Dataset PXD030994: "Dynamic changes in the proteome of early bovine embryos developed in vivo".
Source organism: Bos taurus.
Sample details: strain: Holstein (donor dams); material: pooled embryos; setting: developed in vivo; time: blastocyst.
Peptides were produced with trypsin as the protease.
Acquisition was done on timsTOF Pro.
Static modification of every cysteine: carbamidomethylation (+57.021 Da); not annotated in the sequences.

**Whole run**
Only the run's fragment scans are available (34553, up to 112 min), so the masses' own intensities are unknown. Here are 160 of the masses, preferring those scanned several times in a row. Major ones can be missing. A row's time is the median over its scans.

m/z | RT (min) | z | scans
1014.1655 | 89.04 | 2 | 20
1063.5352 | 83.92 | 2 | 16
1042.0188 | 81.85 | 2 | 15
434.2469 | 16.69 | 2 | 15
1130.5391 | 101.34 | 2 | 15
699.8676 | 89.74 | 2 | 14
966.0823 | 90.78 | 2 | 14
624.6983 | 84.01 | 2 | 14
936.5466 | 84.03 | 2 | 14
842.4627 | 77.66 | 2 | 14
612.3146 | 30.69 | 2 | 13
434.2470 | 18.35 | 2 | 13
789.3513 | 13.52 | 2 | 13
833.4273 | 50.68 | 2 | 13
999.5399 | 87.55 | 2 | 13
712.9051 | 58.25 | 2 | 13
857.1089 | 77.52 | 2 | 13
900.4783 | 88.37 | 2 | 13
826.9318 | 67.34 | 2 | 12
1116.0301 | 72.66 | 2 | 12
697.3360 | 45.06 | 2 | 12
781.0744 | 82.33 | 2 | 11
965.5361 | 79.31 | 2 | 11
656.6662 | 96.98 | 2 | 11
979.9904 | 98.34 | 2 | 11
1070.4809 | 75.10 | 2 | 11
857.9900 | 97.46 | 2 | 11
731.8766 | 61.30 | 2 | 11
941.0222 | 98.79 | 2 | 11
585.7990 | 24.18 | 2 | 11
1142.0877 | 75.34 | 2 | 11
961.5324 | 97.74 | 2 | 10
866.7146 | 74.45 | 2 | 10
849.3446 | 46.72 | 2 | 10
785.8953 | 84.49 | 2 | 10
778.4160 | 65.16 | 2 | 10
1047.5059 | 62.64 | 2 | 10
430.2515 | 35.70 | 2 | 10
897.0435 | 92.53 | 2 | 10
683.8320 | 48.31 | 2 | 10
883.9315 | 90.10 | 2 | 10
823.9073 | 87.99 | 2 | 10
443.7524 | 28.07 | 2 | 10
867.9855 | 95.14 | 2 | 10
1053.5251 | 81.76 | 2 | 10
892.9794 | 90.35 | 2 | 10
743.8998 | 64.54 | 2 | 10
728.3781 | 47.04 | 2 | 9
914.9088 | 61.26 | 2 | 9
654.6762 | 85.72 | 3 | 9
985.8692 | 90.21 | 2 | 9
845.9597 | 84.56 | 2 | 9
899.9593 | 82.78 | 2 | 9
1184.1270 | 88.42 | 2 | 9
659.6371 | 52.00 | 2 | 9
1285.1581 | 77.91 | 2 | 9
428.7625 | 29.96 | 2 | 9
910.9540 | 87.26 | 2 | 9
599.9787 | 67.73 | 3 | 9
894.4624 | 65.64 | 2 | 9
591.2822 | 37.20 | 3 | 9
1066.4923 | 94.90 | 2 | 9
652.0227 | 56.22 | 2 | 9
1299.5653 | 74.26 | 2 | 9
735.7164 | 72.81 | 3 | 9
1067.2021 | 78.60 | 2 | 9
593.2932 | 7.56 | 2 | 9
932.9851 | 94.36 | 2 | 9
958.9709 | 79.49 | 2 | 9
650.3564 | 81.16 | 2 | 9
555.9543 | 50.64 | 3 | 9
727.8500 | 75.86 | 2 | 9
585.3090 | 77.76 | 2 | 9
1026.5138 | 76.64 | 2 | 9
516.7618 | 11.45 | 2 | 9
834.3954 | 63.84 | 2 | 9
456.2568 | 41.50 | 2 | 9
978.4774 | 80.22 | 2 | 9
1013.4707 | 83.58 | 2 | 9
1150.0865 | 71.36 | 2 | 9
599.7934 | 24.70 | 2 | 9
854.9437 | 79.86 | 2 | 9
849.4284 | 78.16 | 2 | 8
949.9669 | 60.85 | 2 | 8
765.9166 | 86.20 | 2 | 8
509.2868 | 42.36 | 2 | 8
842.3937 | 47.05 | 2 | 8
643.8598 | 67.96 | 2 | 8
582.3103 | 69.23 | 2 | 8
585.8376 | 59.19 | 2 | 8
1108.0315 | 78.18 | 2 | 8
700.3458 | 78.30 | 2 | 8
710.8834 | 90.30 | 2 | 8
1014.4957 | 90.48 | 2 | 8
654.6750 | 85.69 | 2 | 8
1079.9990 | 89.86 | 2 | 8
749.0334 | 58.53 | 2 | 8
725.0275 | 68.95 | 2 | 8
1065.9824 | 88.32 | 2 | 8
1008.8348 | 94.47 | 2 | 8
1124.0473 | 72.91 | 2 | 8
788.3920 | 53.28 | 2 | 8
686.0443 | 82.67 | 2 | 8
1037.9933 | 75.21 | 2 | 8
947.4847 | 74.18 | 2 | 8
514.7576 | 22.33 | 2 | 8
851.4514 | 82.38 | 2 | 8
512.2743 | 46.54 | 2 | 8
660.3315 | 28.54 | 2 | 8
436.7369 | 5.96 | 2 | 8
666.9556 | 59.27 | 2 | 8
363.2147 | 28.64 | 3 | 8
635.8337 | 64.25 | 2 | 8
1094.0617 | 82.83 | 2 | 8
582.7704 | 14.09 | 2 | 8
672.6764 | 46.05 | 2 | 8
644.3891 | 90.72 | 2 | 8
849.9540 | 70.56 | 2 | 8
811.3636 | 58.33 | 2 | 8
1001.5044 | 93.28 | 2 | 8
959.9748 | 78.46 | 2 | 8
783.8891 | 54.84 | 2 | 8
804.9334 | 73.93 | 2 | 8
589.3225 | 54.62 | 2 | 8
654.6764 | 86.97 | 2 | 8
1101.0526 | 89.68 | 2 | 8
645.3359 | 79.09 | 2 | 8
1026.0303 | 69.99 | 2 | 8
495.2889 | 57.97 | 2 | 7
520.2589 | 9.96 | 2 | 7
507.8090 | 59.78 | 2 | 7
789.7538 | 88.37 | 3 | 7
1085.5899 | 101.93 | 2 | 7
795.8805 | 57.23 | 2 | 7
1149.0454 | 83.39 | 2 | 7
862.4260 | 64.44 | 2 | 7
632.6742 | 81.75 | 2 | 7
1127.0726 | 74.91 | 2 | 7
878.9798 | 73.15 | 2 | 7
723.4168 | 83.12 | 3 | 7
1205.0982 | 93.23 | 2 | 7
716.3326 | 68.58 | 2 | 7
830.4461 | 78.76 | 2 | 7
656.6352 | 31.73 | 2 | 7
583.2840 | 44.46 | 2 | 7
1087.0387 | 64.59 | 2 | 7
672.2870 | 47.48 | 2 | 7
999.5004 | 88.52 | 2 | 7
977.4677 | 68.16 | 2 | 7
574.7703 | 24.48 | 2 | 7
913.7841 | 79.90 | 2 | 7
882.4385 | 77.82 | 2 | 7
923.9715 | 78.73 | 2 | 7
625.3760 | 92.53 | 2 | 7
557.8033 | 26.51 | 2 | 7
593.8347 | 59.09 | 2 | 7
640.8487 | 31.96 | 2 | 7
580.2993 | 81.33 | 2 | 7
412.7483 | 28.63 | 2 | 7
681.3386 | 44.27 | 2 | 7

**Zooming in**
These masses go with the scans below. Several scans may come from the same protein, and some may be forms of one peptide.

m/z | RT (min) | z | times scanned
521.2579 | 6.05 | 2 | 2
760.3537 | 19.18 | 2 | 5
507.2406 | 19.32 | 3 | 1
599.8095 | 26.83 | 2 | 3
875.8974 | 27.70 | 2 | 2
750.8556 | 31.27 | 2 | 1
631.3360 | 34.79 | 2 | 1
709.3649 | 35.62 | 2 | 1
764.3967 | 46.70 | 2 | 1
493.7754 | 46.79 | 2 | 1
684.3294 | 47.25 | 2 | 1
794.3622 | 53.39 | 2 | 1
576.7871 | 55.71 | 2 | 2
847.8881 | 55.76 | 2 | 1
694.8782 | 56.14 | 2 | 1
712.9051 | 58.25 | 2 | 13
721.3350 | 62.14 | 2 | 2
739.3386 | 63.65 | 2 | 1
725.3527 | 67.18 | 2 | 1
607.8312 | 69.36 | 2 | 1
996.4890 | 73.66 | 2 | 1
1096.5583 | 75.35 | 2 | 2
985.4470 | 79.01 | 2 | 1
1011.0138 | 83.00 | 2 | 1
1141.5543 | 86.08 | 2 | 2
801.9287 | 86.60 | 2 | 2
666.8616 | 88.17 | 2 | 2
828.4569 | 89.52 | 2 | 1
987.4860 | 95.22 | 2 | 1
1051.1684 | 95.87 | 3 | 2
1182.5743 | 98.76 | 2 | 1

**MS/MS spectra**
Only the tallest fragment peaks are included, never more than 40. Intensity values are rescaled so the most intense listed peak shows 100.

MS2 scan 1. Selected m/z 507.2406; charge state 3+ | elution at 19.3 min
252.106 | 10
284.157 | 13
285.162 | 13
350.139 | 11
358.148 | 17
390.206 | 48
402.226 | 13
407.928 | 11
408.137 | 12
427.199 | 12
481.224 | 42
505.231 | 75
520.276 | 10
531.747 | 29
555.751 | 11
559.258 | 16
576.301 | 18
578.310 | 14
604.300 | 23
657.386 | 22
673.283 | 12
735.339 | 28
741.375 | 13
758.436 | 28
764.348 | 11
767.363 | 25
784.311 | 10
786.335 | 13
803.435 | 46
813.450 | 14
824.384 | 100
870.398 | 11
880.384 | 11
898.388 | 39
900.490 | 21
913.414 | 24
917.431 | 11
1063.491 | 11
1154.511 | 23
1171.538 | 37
Proposed peptide: ESIQTHGYVDASGR (0.99)
From: Sushi domain containing 2 (SUSD2, F1MSE7)
Matched peaks:
mz,ion
358.148,int(HGY)
390.206,y4
481.224,y9^2+
505.231,y5
531.747,y10^2+
604.300,y6
735.339,b7-18
767.363,y7
824.384,y8

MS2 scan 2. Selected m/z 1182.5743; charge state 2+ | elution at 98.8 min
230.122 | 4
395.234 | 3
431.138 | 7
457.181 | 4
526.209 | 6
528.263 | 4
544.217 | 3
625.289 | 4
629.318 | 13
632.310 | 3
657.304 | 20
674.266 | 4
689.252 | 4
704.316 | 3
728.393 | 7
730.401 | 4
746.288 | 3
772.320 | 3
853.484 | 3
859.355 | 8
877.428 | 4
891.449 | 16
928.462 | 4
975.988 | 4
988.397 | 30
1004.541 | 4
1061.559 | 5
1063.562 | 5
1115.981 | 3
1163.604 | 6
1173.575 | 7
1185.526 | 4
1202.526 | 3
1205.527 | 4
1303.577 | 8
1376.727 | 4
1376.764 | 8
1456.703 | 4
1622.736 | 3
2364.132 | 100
Proposed peptide: GEDLELDSETITGLYVSFFTK (0.98)
From: NACHT, LRR and PYD domains-containing protein 9 (NLRP9, Q288C4)
Matched peaks:
mz,ion
395.234,y3
526.209,b5-18
544.217,b5
629.318,y5
657.304,b6
728.393,y6
772.320,b7
859.355,b8
891.449,y7
988.397,b9
1004.541,y8
1061.559,y9
1173.575,precursor-18^2+
1202.526,b11
1303.577,b12
1376.727,y12
2364.132,precursor

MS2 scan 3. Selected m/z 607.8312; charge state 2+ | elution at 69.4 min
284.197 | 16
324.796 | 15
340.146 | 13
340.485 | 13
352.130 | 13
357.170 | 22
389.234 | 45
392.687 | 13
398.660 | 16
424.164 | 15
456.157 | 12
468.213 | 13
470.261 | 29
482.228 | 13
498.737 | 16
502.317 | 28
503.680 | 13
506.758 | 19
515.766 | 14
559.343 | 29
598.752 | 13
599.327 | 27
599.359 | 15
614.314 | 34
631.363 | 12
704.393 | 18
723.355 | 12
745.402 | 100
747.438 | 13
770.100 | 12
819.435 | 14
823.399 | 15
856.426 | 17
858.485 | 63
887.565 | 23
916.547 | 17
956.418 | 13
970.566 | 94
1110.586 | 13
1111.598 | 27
Proposed peptide: NELLNEILEK (0.99)
From: Steroid 17-alpha-hydroxylase/17,20 lyase (CYP17A1, P05185)
Matched peaks:
mz,ion
340.146,b3-17
357.170,b3
389.234,y3
470.261,b4
502.317,y4
599.327,precursor-17^2+
631.363,y5
745.402,y6
858.485,y7

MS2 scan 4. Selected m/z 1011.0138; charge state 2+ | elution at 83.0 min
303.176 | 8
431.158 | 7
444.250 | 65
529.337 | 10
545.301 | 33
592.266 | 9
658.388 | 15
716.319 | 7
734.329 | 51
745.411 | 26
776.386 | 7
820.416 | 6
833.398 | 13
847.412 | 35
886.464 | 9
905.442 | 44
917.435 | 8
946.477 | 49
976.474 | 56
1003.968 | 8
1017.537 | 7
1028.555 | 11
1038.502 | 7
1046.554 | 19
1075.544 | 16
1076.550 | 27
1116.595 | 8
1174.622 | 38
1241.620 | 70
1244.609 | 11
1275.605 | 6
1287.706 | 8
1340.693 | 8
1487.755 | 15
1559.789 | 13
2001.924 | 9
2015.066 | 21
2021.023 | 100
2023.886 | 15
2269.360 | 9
Proposed peptide: LAAESDFIVVACSLTPATR (0.99)
From: Glyoxylate reductase/hydroxypyruvate reductase (GRHPR, F1MB84)
Matched peaks:
mz,ion
444.250,y4
545.301,y5
658.388,y6
716.319,b7-18
734.329,b7
745.411,y7
847.412,b8
905.442,y8
946.477,b9
976.474,y9
1075.544,y10
1116.595,b11
1174.622,y11
1287.706,y12
1559.789,b15-18
2021.023,precursor

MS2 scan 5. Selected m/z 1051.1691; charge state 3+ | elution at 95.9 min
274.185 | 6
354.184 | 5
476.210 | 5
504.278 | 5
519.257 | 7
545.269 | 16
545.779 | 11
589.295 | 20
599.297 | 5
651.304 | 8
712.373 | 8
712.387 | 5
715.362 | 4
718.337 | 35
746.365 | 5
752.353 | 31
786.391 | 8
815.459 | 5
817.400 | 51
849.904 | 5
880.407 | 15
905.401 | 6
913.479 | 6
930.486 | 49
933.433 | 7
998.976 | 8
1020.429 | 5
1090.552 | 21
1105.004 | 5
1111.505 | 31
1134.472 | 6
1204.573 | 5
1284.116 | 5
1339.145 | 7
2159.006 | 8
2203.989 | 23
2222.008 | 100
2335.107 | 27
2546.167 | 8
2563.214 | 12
Proposed peptide: AFADALEVIPMALAENSGM[+15.9949]NPIQTM[+15.9949]TEVR (0.75) or AFADALEVIPM[+15.9949]ALAENSGMNPIQTM[+15.9949]TEVR (0.15)
From: T-complex protein 1 subunit epsilon (CCT5, F1MWD3)
Matched peaks under the best match:
mz,ion
274.185,y2
476.210,b5
504.278,y4
545.779,y9^2+
589.295,b6
651.304,y5
718.337,b7
752.353,y6
817.400,b8
880.407,y7
905.401,y16^2+
930.486,b9
1090.552,y9
1111.505,y20^2+
1204.573,y10
2159.006,b21
2203.989,y20-18
2222.008,y20
2335.107,y21
2546.167,y23-17
2563.214,y23

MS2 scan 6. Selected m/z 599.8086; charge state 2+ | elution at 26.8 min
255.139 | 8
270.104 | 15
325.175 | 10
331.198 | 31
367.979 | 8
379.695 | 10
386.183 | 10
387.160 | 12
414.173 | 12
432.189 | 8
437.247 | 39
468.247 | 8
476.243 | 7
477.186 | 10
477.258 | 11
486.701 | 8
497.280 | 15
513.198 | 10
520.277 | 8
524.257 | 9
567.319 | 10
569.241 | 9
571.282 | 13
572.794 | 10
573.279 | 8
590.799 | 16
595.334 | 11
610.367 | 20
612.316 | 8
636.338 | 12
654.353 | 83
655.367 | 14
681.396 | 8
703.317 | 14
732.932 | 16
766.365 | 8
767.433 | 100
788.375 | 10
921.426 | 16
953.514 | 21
Proposed peptide: SGTWLSVHPSK (0.99)
From: Sushi domain containing 2 (SUSD2, F1MSE7)
Matched peaks:
mz,ion
331.198,y3
414.173,b4-18
432.189,b4
437.247,int(LSVH)
468.247,y4
477.258,y8^2+
567.319,y5
590.799,precursor-18^2+
636.338,y6-18
654.353,y6
767.433,y7
953.514,y8

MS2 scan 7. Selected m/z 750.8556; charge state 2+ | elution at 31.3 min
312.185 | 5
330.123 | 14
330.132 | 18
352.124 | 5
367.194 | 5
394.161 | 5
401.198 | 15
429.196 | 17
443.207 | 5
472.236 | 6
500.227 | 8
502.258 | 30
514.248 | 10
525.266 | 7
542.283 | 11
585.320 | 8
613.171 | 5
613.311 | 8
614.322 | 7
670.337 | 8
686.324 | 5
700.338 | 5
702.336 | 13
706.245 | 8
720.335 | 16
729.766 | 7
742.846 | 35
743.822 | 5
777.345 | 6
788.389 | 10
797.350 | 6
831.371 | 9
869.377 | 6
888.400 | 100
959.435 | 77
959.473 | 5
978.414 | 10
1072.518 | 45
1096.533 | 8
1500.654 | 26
Proposed peptide: AEEVLAGEEAPTER (0.99)
From: Hepatoma-derived growth factor-related protein 2 (HDGFL2, F1MT65)
Matched peaks:
mz,ion
330.123,b3
401.198,a4
429.196,b4
502.258,y4
542.283,b5
585.320,a6
613.311,b6
670.337,b7
702.336,y6
831.371,y7
888.400,y8
959.435,y9
1072.518,y10

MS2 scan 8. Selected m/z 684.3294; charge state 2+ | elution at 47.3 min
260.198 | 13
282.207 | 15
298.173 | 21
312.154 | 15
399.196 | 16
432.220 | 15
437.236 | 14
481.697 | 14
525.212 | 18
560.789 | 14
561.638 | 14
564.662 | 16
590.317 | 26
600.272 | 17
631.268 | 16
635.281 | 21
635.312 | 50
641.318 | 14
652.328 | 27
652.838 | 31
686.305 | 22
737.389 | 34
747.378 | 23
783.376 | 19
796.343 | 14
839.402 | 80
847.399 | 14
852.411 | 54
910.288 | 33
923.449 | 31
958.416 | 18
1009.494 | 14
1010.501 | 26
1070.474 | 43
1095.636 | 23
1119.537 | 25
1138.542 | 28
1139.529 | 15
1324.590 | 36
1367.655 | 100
Proposed peptide: SPIM[+15.9949]ADFSSQIR (0.90)
From: Cullin associated and neddylation dissociated 2 (putative) (CAND2, E1BNE2)
Matched peaks:
mz,ion
298.173,b3
590.317,y5
631.268,b6
652.328,precursor-64^2+
737.389,y6
852.411,y7
923.449,y8
1070.474,y9
1367.655,precursor

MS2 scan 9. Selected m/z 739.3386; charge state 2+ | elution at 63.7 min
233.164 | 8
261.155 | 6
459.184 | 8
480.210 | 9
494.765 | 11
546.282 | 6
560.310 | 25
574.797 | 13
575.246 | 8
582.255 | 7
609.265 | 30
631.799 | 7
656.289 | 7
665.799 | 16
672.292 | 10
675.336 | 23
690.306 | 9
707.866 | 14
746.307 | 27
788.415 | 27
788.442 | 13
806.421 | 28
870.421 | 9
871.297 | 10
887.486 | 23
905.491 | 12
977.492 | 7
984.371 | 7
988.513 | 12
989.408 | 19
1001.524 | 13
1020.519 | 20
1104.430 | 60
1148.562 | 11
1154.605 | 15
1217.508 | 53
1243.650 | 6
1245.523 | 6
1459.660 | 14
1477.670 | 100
Proposed peptide: FILDGWHEMDSK (0.99)
From: Hydroxyacyl-coenzyme A dehydrogenase, mitochondrial (HADH, F1N338)
Matched peaks:
mz,ion
233.164,a2
261.155,b2
480.210,y4
546.282,b5
609.265,y10^2+
665.799,y11^2+
746.307,y6
989.408,y8
1104.430,y9
1217.508,y10
1477.670,precursor
Probable co-eluting peptide: SM[+15.9949]ELNVLDSLNAR [z=2] - y5 560.310, y6 675.336, b6 690.306, y7 788.415, y8 887.486, y9 1001.524, y11 1243.650

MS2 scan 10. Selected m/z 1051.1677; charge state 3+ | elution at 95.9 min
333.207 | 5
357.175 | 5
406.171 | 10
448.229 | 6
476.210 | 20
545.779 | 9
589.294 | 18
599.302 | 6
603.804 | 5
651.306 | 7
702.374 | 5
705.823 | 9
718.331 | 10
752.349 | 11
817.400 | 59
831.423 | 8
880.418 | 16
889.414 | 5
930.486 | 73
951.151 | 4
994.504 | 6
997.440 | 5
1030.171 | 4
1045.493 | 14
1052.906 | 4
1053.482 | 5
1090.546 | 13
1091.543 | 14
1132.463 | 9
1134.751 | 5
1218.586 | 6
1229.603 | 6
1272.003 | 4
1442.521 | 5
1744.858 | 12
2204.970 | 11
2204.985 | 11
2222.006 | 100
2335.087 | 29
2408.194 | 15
Proposed peptide: AFADALEVIPMALAENSGM[+15.9949]NPIQTM[+15.9949]TEVR (0.85)
From: T-complex protein 1 subunit epsilon (CCT5, F1MWD3)
Matched peaks:
mz,ion
476.210,b5
545.779,y9^2+
589.294,b6
651.306,y5
718.331,b7
752.349,y6
817.400,b8
880.418,y7
930.486,b9
1045.493,precursor-17^3+
1090.546,y9
1091.543,y9 iso1
1229.603,b12
2204.985,y20-17
2222.006,y20
2335.087,y21

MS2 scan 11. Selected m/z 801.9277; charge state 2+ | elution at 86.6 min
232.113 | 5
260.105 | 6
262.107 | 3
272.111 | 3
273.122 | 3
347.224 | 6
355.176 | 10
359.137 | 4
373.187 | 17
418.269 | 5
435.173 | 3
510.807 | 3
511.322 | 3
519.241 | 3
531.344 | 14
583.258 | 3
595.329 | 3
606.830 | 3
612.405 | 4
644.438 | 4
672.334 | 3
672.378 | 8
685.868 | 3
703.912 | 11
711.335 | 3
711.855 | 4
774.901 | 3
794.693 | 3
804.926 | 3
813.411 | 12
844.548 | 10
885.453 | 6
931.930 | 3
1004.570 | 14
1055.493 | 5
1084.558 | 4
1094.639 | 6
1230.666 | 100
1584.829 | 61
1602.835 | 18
Proposed peptide: QMLPECSLLLALSK (0.99)
From: NACHT, LRR and PYD domains-containing protein 9 (NLRP9, Q288C4)
Matched peaks:
mz,ion
232.113,a2
260.105,b2
347.224,y3
355.176,b3-18
373.187,b3
418.269,y4
531.344,y5
606.830,y11-18^2+
644.438,y6
672.378,y12^2+
844.548,y8
1004.570,y9
1055.493,b9-17
1230.666,y11

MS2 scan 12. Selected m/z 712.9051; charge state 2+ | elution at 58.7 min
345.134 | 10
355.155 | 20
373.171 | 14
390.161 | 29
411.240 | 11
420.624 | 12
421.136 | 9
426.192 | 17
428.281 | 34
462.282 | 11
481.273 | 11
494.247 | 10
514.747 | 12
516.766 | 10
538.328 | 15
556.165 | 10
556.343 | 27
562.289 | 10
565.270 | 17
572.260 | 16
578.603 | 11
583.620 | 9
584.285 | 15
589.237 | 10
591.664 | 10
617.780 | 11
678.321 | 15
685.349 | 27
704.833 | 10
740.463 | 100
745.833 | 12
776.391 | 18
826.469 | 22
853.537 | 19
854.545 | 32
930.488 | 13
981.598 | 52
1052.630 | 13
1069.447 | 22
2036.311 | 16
Proposed peptide: GDVTAQIALQPALK (0.90)
From: Superoxide dismutase [Mn], mitochondrial (SOD2, P41976)
Matched peaks:
mz,ion
355.155,b4-18
373.171,b4
426.192,b5-18
428.281,y4
556.343,y5
572.260,b6
685.349,b7
740.463,y7
853.537,y8
981.598,y9
1052.630,y10

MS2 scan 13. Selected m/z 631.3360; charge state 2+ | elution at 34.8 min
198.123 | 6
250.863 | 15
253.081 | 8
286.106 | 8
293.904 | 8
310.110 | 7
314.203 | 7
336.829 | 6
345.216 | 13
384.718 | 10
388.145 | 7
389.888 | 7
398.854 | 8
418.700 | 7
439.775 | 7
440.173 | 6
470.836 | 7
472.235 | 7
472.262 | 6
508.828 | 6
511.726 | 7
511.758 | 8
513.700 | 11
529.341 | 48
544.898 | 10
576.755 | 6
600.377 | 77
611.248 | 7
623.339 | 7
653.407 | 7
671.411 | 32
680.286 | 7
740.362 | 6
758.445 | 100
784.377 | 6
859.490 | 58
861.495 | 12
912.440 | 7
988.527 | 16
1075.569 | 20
Proposed peptide: SVSETSAAALAVR (0.99)
From: UTP3 small subunit processome component (UTP3, F1MSF6)
Matched peaks:
mz,ion
529.341,y5
600.377,y6
671.411,y7
758.445,y8
859.490,y9
988.527,y10
1075.569,y11

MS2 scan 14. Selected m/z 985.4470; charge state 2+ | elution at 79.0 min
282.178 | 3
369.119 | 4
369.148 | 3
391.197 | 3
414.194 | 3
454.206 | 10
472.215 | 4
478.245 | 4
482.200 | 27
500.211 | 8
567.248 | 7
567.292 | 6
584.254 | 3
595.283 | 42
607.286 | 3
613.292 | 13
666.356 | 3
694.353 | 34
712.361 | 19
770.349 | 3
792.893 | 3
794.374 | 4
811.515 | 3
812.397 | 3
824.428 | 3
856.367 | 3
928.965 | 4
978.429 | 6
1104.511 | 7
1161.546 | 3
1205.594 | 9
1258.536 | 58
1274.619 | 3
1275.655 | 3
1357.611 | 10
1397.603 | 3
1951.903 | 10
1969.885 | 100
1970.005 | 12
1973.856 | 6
Proposed peptide: EPCLLVPEDFYEETTK (0.90)
From: NACHT, LRR and PYD domains-containing protein 9 (NLRP9, Q288C4)
Matched peaks:
mz,ion
369.119,b3-18
472.215,a4
478.245,y4
482.200,b4-18
500.211,b4
595.283,b5-18
607.286,y5
613.292,b5
694.353,b6-18
712.361,b6
770.349,y6
1258.536,y10
1357.611,y11
1969.885,precursor

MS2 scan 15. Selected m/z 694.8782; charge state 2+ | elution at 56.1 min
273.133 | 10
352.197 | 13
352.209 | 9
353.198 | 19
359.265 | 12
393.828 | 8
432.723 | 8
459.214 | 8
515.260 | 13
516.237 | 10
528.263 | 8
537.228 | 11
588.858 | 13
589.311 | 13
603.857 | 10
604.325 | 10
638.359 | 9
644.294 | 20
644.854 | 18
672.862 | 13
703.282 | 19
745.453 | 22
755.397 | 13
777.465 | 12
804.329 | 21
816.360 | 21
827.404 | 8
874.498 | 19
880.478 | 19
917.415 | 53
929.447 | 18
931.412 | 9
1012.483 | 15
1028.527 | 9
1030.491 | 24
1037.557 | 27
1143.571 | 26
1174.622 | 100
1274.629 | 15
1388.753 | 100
Proposed peptide: TLHYECIILVK (0.99)
From: Nudix hydrolase 5 (NUDT5, A0AAA9TPZ1)
Matched peaks:
mz,ion
352.197,b3
359.265,y3
459.214,b7^2+
515.260,b4
644.294,b5
745.453,y6
804.329,b6
874.498,y7
917.415,b7
1012.483,b8-18
1030.491,b8
1037.557,y8
1143.571,b9
1174.622,y9
1388.753,precursor

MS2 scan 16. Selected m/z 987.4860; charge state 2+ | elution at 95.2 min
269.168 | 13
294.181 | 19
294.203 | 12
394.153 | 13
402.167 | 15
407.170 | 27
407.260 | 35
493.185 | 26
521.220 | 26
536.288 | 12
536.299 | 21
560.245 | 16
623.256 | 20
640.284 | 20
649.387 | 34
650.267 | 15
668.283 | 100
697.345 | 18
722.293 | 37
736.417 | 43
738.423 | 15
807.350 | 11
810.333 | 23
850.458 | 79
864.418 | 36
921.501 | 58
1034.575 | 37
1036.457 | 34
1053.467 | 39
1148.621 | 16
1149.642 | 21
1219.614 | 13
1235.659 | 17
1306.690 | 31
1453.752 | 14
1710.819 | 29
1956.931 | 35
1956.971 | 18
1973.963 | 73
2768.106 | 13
Proposed peptide: FVCNFASNLANSLELFK (0.99)
From: NACHT, LRR and PYD domains-containing protein 9 (NLRP9, Q288C4)
Matched peaks:
mz,ion
294.181,y2
407.170,b3
407.260,y3
493.185,int(CNFA)
521.220,b4
536.299,y4
640.284,a5
649.387,y5
650.267,b5-18
668.283,b5
722.293,b6-17
736.417,y6
850.458,y7
864.418,y15^2+
921.501,y8
1034.575,y9
1036.457,b9-17
1053.467,b9
1148.621,y10
1235.659,y11
1306.690,y12
1453.752,y13
1710.819,y15-17
1973.963,precursor

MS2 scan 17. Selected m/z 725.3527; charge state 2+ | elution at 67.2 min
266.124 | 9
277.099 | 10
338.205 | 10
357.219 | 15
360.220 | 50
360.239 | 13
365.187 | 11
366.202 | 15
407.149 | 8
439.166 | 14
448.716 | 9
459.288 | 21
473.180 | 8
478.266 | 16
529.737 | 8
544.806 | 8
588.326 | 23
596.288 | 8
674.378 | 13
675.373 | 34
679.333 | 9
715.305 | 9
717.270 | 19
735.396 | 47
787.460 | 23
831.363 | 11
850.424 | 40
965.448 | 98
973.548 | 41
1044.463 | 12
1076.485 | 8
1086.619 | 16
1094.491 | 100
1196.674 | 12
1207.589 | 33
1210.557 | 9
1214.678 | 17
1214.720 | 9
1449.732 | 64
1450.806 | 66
Proposed peptide: ELLEDDFEVNVK (0.99)
From: ESF1 nucleolar pre-rRNA processing protein homolog (ESF1, A0AAA9TQ21)
Matched peaks:
mz,ion
338.205,b3-18
360.220,y3
459.288,y4
473.180,int(LEDD)
588.326,y5
715.305,b6
735.396,y6
850.424,y7
965.448,y8
1076.485,y9-18
1094.491,y9

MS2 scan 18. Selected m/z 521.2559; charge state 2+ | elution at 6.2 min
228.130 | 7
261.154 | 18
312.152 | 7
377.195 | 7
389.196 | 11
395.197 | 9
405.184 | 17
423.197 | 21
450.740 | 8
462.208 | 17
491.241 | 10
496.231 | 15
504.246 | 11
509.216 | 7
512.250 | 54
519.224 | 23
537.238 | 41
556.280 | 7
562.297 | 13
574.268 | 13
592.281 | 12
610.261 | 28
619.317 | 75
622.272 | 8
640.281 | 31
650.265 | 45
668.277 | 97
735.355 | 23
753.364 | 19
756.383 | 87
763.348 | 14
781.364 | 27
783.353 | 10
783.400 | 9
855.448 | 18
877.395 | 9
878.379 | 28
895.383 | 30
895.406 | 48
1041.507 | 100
Proposed peptide: EGVHGGMINK (0.99)
From: Profilin-1 (PFN1, P02584)
Matched peaks:
mz,ion
261.154,y2
405.184,b4-18
423.197,b4
462.208,b5-18
512.250,precursor-18^2+
519.224,b6-18
537.238,b6
562.297,y5
619.317,y6
640.281,a7
650.265,b7-18
668.277,b7
753.364,a8
756.383,y7
763.348,b8-18
781.364,b8
855.448,y8
877.395,b9-18
878.379,b9-17
895.406,b9
1041.507,precursor

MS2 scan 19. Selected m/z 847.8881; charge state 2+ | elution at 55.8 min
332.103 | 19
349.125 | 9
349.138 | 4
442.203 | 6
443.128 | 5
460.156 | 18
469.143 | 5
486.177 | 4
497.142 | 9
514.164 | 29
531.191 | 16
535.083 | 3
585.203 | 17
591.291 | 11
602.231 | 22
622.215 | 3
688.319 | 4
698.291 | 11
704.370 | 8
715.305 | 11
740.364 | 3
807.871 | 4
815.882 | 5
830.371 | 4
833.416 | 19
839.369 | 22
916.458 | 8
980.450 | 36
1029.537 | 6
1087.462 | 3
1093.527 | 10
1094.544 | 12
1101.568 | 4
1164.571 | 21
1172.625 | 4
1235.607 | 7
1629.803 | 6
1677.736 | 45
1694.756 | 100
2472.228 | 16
Proposed peptide: CGNQAAIM[+15.9949]ELDDTLK (0.99)
From: Serine/threonine-protein phosphatase 2A catalytic subunit alpha isoform (PPP2CA, P67774) (or a close relative)
Matched peaks:
mz,ion
332.103,b3
443.128,b4-17
460.156,b4
514.164,b5-17
531.191,b5
585.203,b6-17
591.291,y5
602.231,b6
698.291,b7-17
704.370,y6
715.305,b7
815.882,precursor-64^2+
833.416,y7
839.369,precursor-17^2+
916.458,y8-64
980.450,y8
1029.537,y9-64
1093.527,y9
1164.571,y10
1235.607,y11
1694.756,precursor

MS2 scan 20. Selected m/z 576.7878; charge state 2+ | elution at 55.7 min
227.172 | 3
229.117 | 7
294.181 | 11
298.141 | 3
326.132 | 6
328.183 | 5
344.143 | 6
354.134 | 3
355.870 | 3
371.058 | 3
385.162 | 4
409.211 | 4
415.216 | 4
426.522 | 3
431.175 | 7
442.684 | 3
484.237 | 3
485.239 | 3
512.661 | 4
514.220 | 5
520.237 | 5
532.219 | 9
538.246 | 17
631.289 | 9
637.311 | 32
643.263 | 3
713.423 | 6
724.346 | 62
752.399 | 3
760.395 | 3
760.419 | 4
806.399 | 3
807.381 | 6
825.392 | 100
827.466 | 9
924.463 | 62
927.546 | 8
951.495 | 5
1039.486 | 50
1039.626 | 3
Proposed peptide: LDVTSVEDFK (0.99)
From: T-complex protein 1 subunit epsilon (CCT5, F1MWD3)
Matched peaks:
mz,ion
229.117,b2
294.181,y2
326.132,int(VED-18)
328.183,b3
344.143,int(VED)
409.211,y3
431.175,int(SVED)
520.237,y4-18
538.246,y4
637.311,y5
724.346,y6
807.381,y7-18
825.392,y7
924.463,y8
1039.486,y9

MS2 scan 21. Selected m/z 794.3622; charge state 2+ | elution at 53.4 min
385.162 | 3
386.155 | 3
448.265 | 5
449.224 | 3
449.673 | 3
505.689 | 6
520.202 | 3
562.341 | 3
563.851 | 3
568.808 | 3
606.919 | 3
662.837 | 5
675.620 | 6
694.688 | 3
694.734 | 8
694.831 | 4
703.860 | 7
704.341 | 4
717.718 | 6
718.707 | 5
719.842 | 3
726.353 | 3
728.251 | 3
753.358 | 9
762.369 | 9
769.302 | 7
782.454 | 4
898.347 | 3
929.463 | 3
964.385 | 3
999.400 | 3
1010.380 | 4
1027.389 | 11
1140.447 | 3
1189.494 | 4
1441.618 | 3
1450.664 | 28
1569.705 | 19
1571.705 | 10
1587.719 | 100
Proposed peptide: HPM[+15.9949]CNIEELMLGK (0.99)
From: NACHT, LRR and PYD domains-containing protein 9 (NLRP9, Q288C4)
Matched peaks:
mz,ion
385.162,b6^2+
448.265,y4
449.673,b7^2+
505.689,b8-17^2+
762.369,precursor-64^2+
769.302,b6
898.347,b7
999.400,a8
1010.380,b8-17
1027.389,b8
1441.618,b12
1450.664,y12
1587.719,precursor

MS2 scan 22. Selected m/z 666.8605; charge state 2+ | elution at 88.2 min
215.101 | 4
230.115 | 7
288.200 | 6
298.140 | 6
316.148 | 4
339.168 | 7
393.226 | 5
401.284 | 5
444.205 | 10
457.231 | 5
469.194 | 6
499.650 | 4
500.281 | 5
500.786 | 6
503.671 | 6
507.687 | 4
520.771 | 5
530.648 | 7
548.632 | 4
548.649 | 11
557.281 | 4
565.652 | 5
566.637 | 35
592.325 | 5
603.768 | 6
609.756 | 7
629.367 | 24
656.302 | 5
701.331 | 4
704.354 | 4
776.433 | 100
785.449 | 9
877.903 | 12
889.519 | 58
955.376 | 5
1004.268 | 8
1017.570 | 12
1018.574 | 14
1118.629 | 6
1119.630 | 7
Proposed peptide: DVTQIFNNILR (0.99)
From: a variant or close relative of Calcium-binding protein 39 (CAB39, Q29RI6)
Matched peaks:
mz,ion
215.101,b2
288.200,y2
298.140,b3-18
316.148,b3
401.284,y3
444.205,b4
629.367,y5
704.354,b6
776.433,y6
889.519,y7
1017.570,y8
1018.574,y8 iso1
1118.629,y9
1119.630,y9 iso1

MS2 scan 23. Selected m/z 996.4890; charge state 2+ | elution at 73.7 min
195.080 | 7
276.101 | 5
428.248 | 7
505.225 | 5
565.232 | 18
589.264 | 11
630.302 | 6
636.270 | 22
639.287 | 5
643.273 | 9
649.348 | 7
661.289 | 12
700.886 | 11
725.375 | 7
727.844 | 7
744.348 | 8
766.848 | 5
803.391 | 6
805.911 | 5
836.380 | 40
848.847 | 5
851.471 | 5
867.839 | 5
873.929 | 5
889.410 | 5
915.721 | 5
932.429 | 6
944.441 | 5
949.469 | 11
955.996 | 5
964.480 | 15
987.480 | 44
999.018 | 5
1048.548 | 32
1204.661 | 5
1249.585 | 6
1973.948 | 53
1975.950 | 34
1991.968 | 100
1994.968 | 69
Proposed peptide: QM[+15.9949]AEIAVNAVLTVADM[+15.9949]QR (0.90)
From: T-complex protein 1 subunit epsilon (CCT5, F1MWD3)
Matched peaks:
mz,ion
276.101,b2
565.232,y4
589.264,b5
636.270,y5
643.273,b6-17
836.380,y7
932.429,y8-17
944.441,b9
949.469,y8
987.480,precursor-18^2+
1048.548,y9
1991.968,precursor

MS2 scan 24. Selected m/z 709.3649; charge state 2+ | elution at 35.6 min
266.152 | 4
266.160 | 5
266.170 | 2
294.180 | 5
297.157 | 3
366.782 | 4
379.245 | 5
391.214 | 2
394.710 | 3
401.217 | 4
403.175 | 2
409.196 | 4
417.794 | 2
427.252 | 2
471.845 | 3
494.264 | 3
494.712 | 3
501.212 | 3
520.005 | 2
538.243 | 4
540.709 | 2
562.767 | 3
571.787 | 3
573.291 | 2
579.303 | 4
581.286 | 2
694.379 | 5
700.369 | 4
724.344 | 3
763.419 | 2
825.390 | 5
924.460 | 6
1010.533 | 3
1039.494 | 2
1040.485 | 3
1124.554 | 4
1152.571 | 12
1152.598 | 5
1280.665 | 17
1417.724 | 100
Compared with scan 20, this peptide measures about 265.15 Da heavier. Shared peaks include that scan's y2, y4, y6, y7, y8 and y9. Moved by the same mass: that scan's b2 to 494.264 (b4 here).
Proposed peptide: HKLDVTSVEDFK (0.99)
From: T-complex protein 1 subunit epsilon (CCT5, F1MWD3)
Matched peaks:
mz,ion
266.160,b2
294.180,y2
379.245,b3
391.214,b7^2+
494.264,b4
538.243,y4
694.379,b6
700.369,precursor-18^2+
724.344,y6
763.419,b7-18
825.390,y7
924.460,y8
1039.494,y9
1124.554,b10
1152.571,y10
1280.665,y11
1417.724,precursor

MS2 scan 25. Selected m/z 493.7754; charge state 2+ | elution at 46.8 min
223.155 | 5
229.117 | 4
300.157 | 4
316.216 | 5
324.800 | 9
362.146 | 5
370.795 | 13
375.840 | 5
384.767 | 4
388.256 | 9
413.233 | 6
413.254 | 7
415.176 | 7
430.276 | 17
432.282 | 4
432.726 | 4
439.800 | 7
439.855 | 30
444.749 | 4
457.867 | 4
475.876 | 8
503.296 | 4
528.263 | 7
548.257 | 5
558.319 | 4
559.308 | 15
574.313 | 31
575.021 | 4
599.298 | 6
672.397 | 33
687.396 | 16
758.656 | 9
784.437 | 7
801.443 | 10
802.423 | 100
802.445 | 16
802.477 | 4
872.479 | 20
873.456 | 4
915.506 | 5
Proposed peptide: ALDLADLQK (0.99)
From: Transmembrane protein 214 (TMEM214, A4FV45)
Matched peaks:
mz,ion
388.256,y3
413.233,b4
415.176,int(DLAD)
574.313,y5
599.298,b6
687.396,y6
802.423,y7
915.506,y8
Probable co-eluting peptide: LAELEAALR [z=2] - y4 430.276, y6 672.397, y7 801.443, y8 872.479

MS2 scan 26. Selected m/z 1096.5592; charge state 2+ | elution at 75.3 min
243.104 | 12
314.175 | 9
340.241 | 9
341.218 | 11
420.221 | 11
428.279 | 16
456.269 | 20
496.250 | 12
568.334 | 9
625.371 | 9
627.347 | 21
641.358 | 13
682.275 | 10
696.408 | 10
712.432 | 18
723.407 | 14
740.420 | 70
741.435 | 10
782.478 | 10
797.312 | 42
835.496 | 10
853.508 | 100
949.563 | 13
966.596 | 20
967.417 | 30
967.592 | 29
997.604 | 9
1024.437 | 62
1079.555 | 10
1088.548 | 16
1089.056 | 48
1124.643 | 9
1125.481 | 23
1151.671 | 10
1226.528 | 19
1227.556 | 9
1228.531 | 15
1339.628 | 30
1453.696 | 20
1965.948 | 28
Proposed peptide: ILATGANVILTTGGIDDM[+15.9949]CLK (0.99)
From: T-complex protein 1 subunit alpha (TCP1, Q32L40)
Matched peaks:
mz,ion
420.221,y3
641.358,b7
712.432,a8
723.407,b8-17
740.420,b8
797.312,y6
835.496,b9-18
853.508,b9
949.563,b10-17
966.596,b10
967.417,y8
1024.437,y9
1125.481,y10
1151.671,b12-17
1226.528,y11
1339.628,y12
1965.948,y19

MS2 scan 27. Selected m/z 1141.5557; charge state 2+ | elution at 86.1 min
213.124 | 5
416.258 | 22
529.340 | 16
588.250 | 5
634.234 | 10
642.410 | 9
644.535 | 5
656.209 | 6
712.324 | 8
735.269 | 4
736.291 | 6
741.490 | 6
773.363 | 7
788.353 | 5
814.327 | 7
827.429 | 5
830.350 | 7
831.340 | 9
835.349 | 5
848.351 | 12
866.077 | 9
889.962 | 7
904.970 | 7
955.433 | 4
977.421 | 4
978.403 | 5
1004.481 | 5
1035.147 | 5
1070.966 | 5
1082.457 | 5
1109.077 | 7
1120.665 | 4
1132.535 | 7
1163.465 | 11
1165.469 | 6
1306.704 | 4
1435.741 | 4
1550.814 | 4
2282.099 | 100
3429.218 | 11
Proposed peptide: STDSDQTIEGEYNTVLLAIGR (0.90)
From: Thioredoxin reductase 1, cytoplasmic (TXNRD1, O62768)
Matched peaks:
mz,ion
416.258,y4
529.340,y5
634.234,b6
735.269,b7
741.490,y7
830.350,b8-18
831.340,b8-17
848.351,b8
977.421,b9
1132.535,precursor-18^2+
1163.465,b11
2282.099,precursor

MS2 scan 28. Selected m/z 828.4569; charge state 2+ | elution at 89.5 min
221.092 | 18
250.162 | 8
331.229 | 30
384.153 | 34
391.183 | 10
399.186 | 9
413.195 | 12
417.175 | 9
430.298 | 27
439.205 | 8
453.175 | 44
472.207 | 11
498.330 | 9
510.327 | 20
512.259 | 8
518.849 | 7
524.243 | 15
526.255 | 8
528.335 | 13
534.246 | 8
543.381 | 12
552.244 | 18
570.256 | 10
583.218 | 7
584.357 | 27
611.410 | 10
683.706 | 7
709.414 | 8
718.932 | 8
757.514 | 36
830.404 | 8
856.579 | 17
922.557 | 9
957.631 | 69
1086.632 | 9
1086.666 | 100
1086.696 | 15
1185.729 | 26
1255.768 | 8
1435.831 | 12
Proposed peptide: GYYSVETVTLLVALK (0.99)
From: Serine/threonine-protein phosphatase 2A catalytic subunit alpha isoform (PPP2CA, P67774) (or a close relative)
Matched peaks:
mz,ion
221.092,b2
331.229,y3
384.153,b3
430.298,y4
453.175,b4-18
543.381,y5
552.244,b5-18
570.256,b5
584.357,y11-18^2+
709.414,y13-18^2+
757.514,y7
856.579,y8
957.631,y9
1086.666,y10
1185.729,y11
1435.831,y13

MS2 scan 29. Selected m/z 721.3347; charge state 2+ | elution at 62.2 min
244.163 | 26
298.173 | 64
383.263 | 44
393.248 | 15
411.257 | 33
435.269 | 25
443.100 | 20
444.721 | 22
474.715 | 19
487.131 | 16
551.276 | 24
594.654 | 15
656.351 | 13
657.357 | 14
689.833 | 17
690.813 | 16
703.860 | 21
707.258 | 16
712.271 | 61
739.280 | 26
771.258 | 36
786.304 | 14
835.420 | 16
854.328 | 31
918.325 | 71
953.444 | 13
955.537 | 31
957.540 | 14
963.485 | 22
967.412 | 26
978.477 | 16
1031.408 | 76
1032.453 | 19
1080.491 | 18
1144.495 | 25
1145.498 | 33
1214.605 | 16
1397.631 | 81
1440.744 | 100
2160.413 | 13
Proposed peptide: SPLIIFSDCDM[+15.9949]K (0.90)
From: 4-trimethylaminobutyraldehyde dehydrogenase (ALDH9A1, Q2KJH9)
Matched peaks:
mz,ion
298.173,b3
383.263,a4
393.248,b4-18
411.257,b4
707.258,y6-64
771.258,y6
854.328,y7-64
918.325,y7
967.412,y8-64
1031.408,y8
1080.491,y9-64
1144.495,y9
1145.498,y9 iso1

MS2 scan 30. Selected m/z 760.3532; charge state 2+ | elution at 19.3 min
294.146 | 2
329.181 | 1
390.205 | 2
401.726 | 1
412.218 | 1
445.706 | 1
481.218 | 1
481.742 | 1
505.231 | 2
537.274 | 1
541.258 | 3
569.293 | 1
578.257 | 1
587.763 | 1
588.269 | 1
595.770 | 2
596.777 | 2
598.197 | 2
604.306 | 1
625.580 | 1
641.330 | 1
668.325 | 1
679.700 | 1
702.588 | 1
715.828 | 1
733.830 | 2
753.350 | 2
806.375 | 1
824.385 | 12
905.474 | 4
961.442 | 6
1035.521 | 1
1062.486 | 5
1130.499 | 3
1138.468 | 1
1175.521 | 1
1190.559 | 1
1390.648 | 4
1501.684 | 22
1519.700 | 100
Same neutral mass as scan 1, in a different charge state and at about the same time. The peaks in common include that scan's y4, y5, y6, y8 and y9^2+.
Proposed peptide: ESIQTHGYVDASGR (0.99)
From: Sushi domain containing 2 (SUSD2, F1MSE7)
Matched peaks:
mz,ion
329.181,int(SIQ)
390.205,y4
481.218,y9^2+
505.231,y5
541.258,b5-18
595.770,y11^2+
604.306,y6
753.350,b7
806.375,y8-18
824.385,y8
961.442,y9
1062.486,y10
1130.499,b10
1190.559,y11
1390.648,y13
1519.700,precursor

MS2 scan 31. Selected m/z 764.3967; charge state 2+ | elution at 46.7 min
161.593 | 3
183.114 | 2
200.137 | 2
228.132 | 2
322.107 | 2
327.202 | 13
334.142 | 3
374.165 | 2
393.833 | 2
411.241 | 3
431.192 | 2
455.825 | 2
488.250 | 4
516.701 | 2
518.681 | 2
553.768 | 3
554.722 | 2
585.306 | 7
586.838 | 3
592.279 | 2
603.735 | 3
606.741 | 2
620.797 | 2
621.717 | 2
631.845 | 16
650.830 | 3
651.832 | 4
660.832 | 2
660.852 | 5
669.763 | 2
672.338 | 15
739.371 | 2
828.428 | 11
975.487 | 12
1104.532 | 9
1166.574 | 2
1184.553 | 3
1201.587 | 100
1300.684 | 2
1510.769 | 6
Proposed peptide: NLVPEFGVSSSHVR (0.99)
From: CDP-diacylglycerol--glycerol-3-phosphate 3-phosphatidyltransferase, mitochondrial (PGS1, Q2KJ28)
Matched peaks:
mz,ion
200.137,a2
228.132,b2
327.202,b3
411.241,y3
431.192,int(PEFG)
488.250,y9^2+
585.306,y5
650.830,y12^2+
672.338,y6
739.371,b7-18
828.428,y8
975.487,y9
1104.532,y10
1184.553,y11-17
1201.587,y11

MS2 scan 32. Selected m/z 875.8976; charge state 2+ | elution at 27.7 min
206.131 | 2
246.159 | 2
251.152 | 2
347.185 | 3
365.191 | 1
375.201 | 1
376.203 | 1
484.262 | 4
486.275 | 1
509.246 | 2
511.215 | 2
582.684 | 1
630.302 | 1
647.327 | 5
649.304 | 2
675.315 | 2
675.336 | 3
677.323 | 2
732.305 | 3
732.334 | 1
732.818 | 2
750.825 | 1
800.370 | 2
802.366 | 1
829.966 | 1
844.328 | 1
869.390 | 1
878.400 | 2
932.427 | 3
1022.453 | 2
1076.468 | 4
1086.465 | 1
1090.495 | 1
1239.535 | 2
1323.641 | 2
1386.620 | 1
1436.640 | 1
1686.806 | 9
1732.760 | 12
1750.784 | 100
Proposed peptide: HLNFYGSSLSHM[+15.9949]DAR (0.90)
From: NACHT, LRR and PYD domains-containing protein 9 (NLRP9, Q288C4)
Matched peaks:
mz,ion
246.159,y2
251.152,b2
347.185,b3-18
365.191,b3
647.327,a5
675.315,b5
732.305,y6
732.334,b6
750.825,y13^2+
802.366,b7-17
932.427,y8
1076.468,y10
1239.535,y11
1386.620,y12
1436.640,y13-64
1750.784,precursor

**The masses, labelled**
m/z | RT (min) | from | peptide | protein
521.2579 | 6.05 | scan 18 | EGVHGGMINK | PFN1
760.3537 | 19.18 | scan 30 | ESIQTHGYVDASGR | SUSD2
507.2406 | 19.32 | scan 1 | ESIQTHGYVDASGR | SUSD2
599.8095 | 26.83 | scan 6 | SGTWLSVHPSK | SUSD2
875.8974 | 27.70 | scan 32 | HLNFYGSSLSHM[+15.9949]DAR | NLRP9
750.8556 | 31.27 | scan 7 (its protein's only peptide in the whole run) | AEEVLAGEEAPTER | HDGFL2 (rests on one peptide)
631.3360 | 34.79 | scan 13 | SVSETSAAALAVR | UTP3
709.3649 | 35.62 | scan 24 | HKLDVTSVEDFK | CCT5
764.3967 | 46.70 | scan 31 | NLVPEFGVSSSHVR | PGS1
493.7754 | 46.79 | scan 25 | ALDLADLQK | TMEM214
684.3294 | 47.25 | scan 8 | SPIM[+15.9949]ADFSSQIR | CAND2
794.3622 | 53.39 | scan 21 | HPM[+15.9949]CNIEELMLGK | NLRP9
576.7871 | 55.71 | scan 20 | LDVTSVEDFK | CCT5
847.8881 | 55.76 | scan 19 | CGNQAAIM[+15.9949]ELDDTLK | PPP2CA (or a close relative)
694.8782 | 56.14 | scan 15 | TLHYECIILVK | NUDT5
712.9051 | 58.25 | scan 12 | GDVTAQIALQPALK | SOD2
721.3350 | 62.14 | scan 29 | SPLIIFSDCDM[+15.9949]K | ALDH9A1
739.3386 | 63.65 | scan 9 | FILDGWHEMDSK | HADH
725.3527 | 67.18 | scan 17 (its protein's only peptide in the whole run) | ELLEDDFEVNVK | ESF1 (rests on one peptide)
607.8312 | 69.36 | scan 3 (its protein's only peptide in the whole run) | NELLNEILEK | CYP17A1 (rests on one peptide)
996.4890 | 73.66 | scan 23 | QM[+15.9949]AEIAVNAVLTVADM[+15.9949]QR | CCT5
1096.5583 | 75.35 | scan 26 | ILATGANVILTTGGIDDM[+15.9949]CLK | TCP1
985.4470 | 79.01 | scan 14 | EPCLLVPEDFYEETTK | NLRP9
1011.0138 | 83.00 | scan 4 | LAAESDFIVVACSLTPATR | GRHPR
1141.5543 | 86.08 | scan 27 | STDSDQTIEGEYNTVLLAIGR | TXNRD1
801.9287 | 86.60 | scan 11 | QMLPECSLLLALSK | NLRP9
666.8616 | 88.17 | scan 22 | DVTQIFNNILR | a variant or close relative of CAB39
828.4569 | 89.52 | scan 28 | GYYSVETVTLLVALK | PPP2CA (or a close relative)
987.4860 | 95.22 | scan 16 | FVCNFASNLANSLELFK | NLRP9
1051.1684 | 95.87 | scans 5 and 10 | AFADALEVIPMALAENSGM[+15.9949]NPIQTM[+15.9949]TEVR | CCT5
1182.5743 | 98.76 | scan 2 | GEDLELDSETITGLYVSFFTK | NLRP9

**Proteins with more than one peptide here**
- Scans 1, 6 and 30: 2 peptides of Sushi domain containing 2 (SUSD2, F1MSE7). These scans cover residues 124-137 and 166-176 of its 847 residues.
- Scans 2, 11, 14, 16, 21 and 32: 6 peptides of NACHT, LRR and PYD domains-containing protein 9 (NLRP9, Q288C4). These scans cover residues 114-129, 268-281, 358-378, 668-684, 694-708 and 716-728 of its 996 residues.
- Scans 5, 10, 20, 23 and 24: 4 peptides of T-complex protein 1 subunit epsilon (CCT5, F1MWD3). These scans cover residues 184-201, 264-275 and 450-478 of its 541 residues.
- Scans 19 and 28: 2 peptides of Serine/threonine-protein phosphatase 2A catalytic subunit alpha isoform (PPP2CA, P67774). These scans cover residues 90-104 and 269-283 of its 309 residues. Each could also come from a close relative.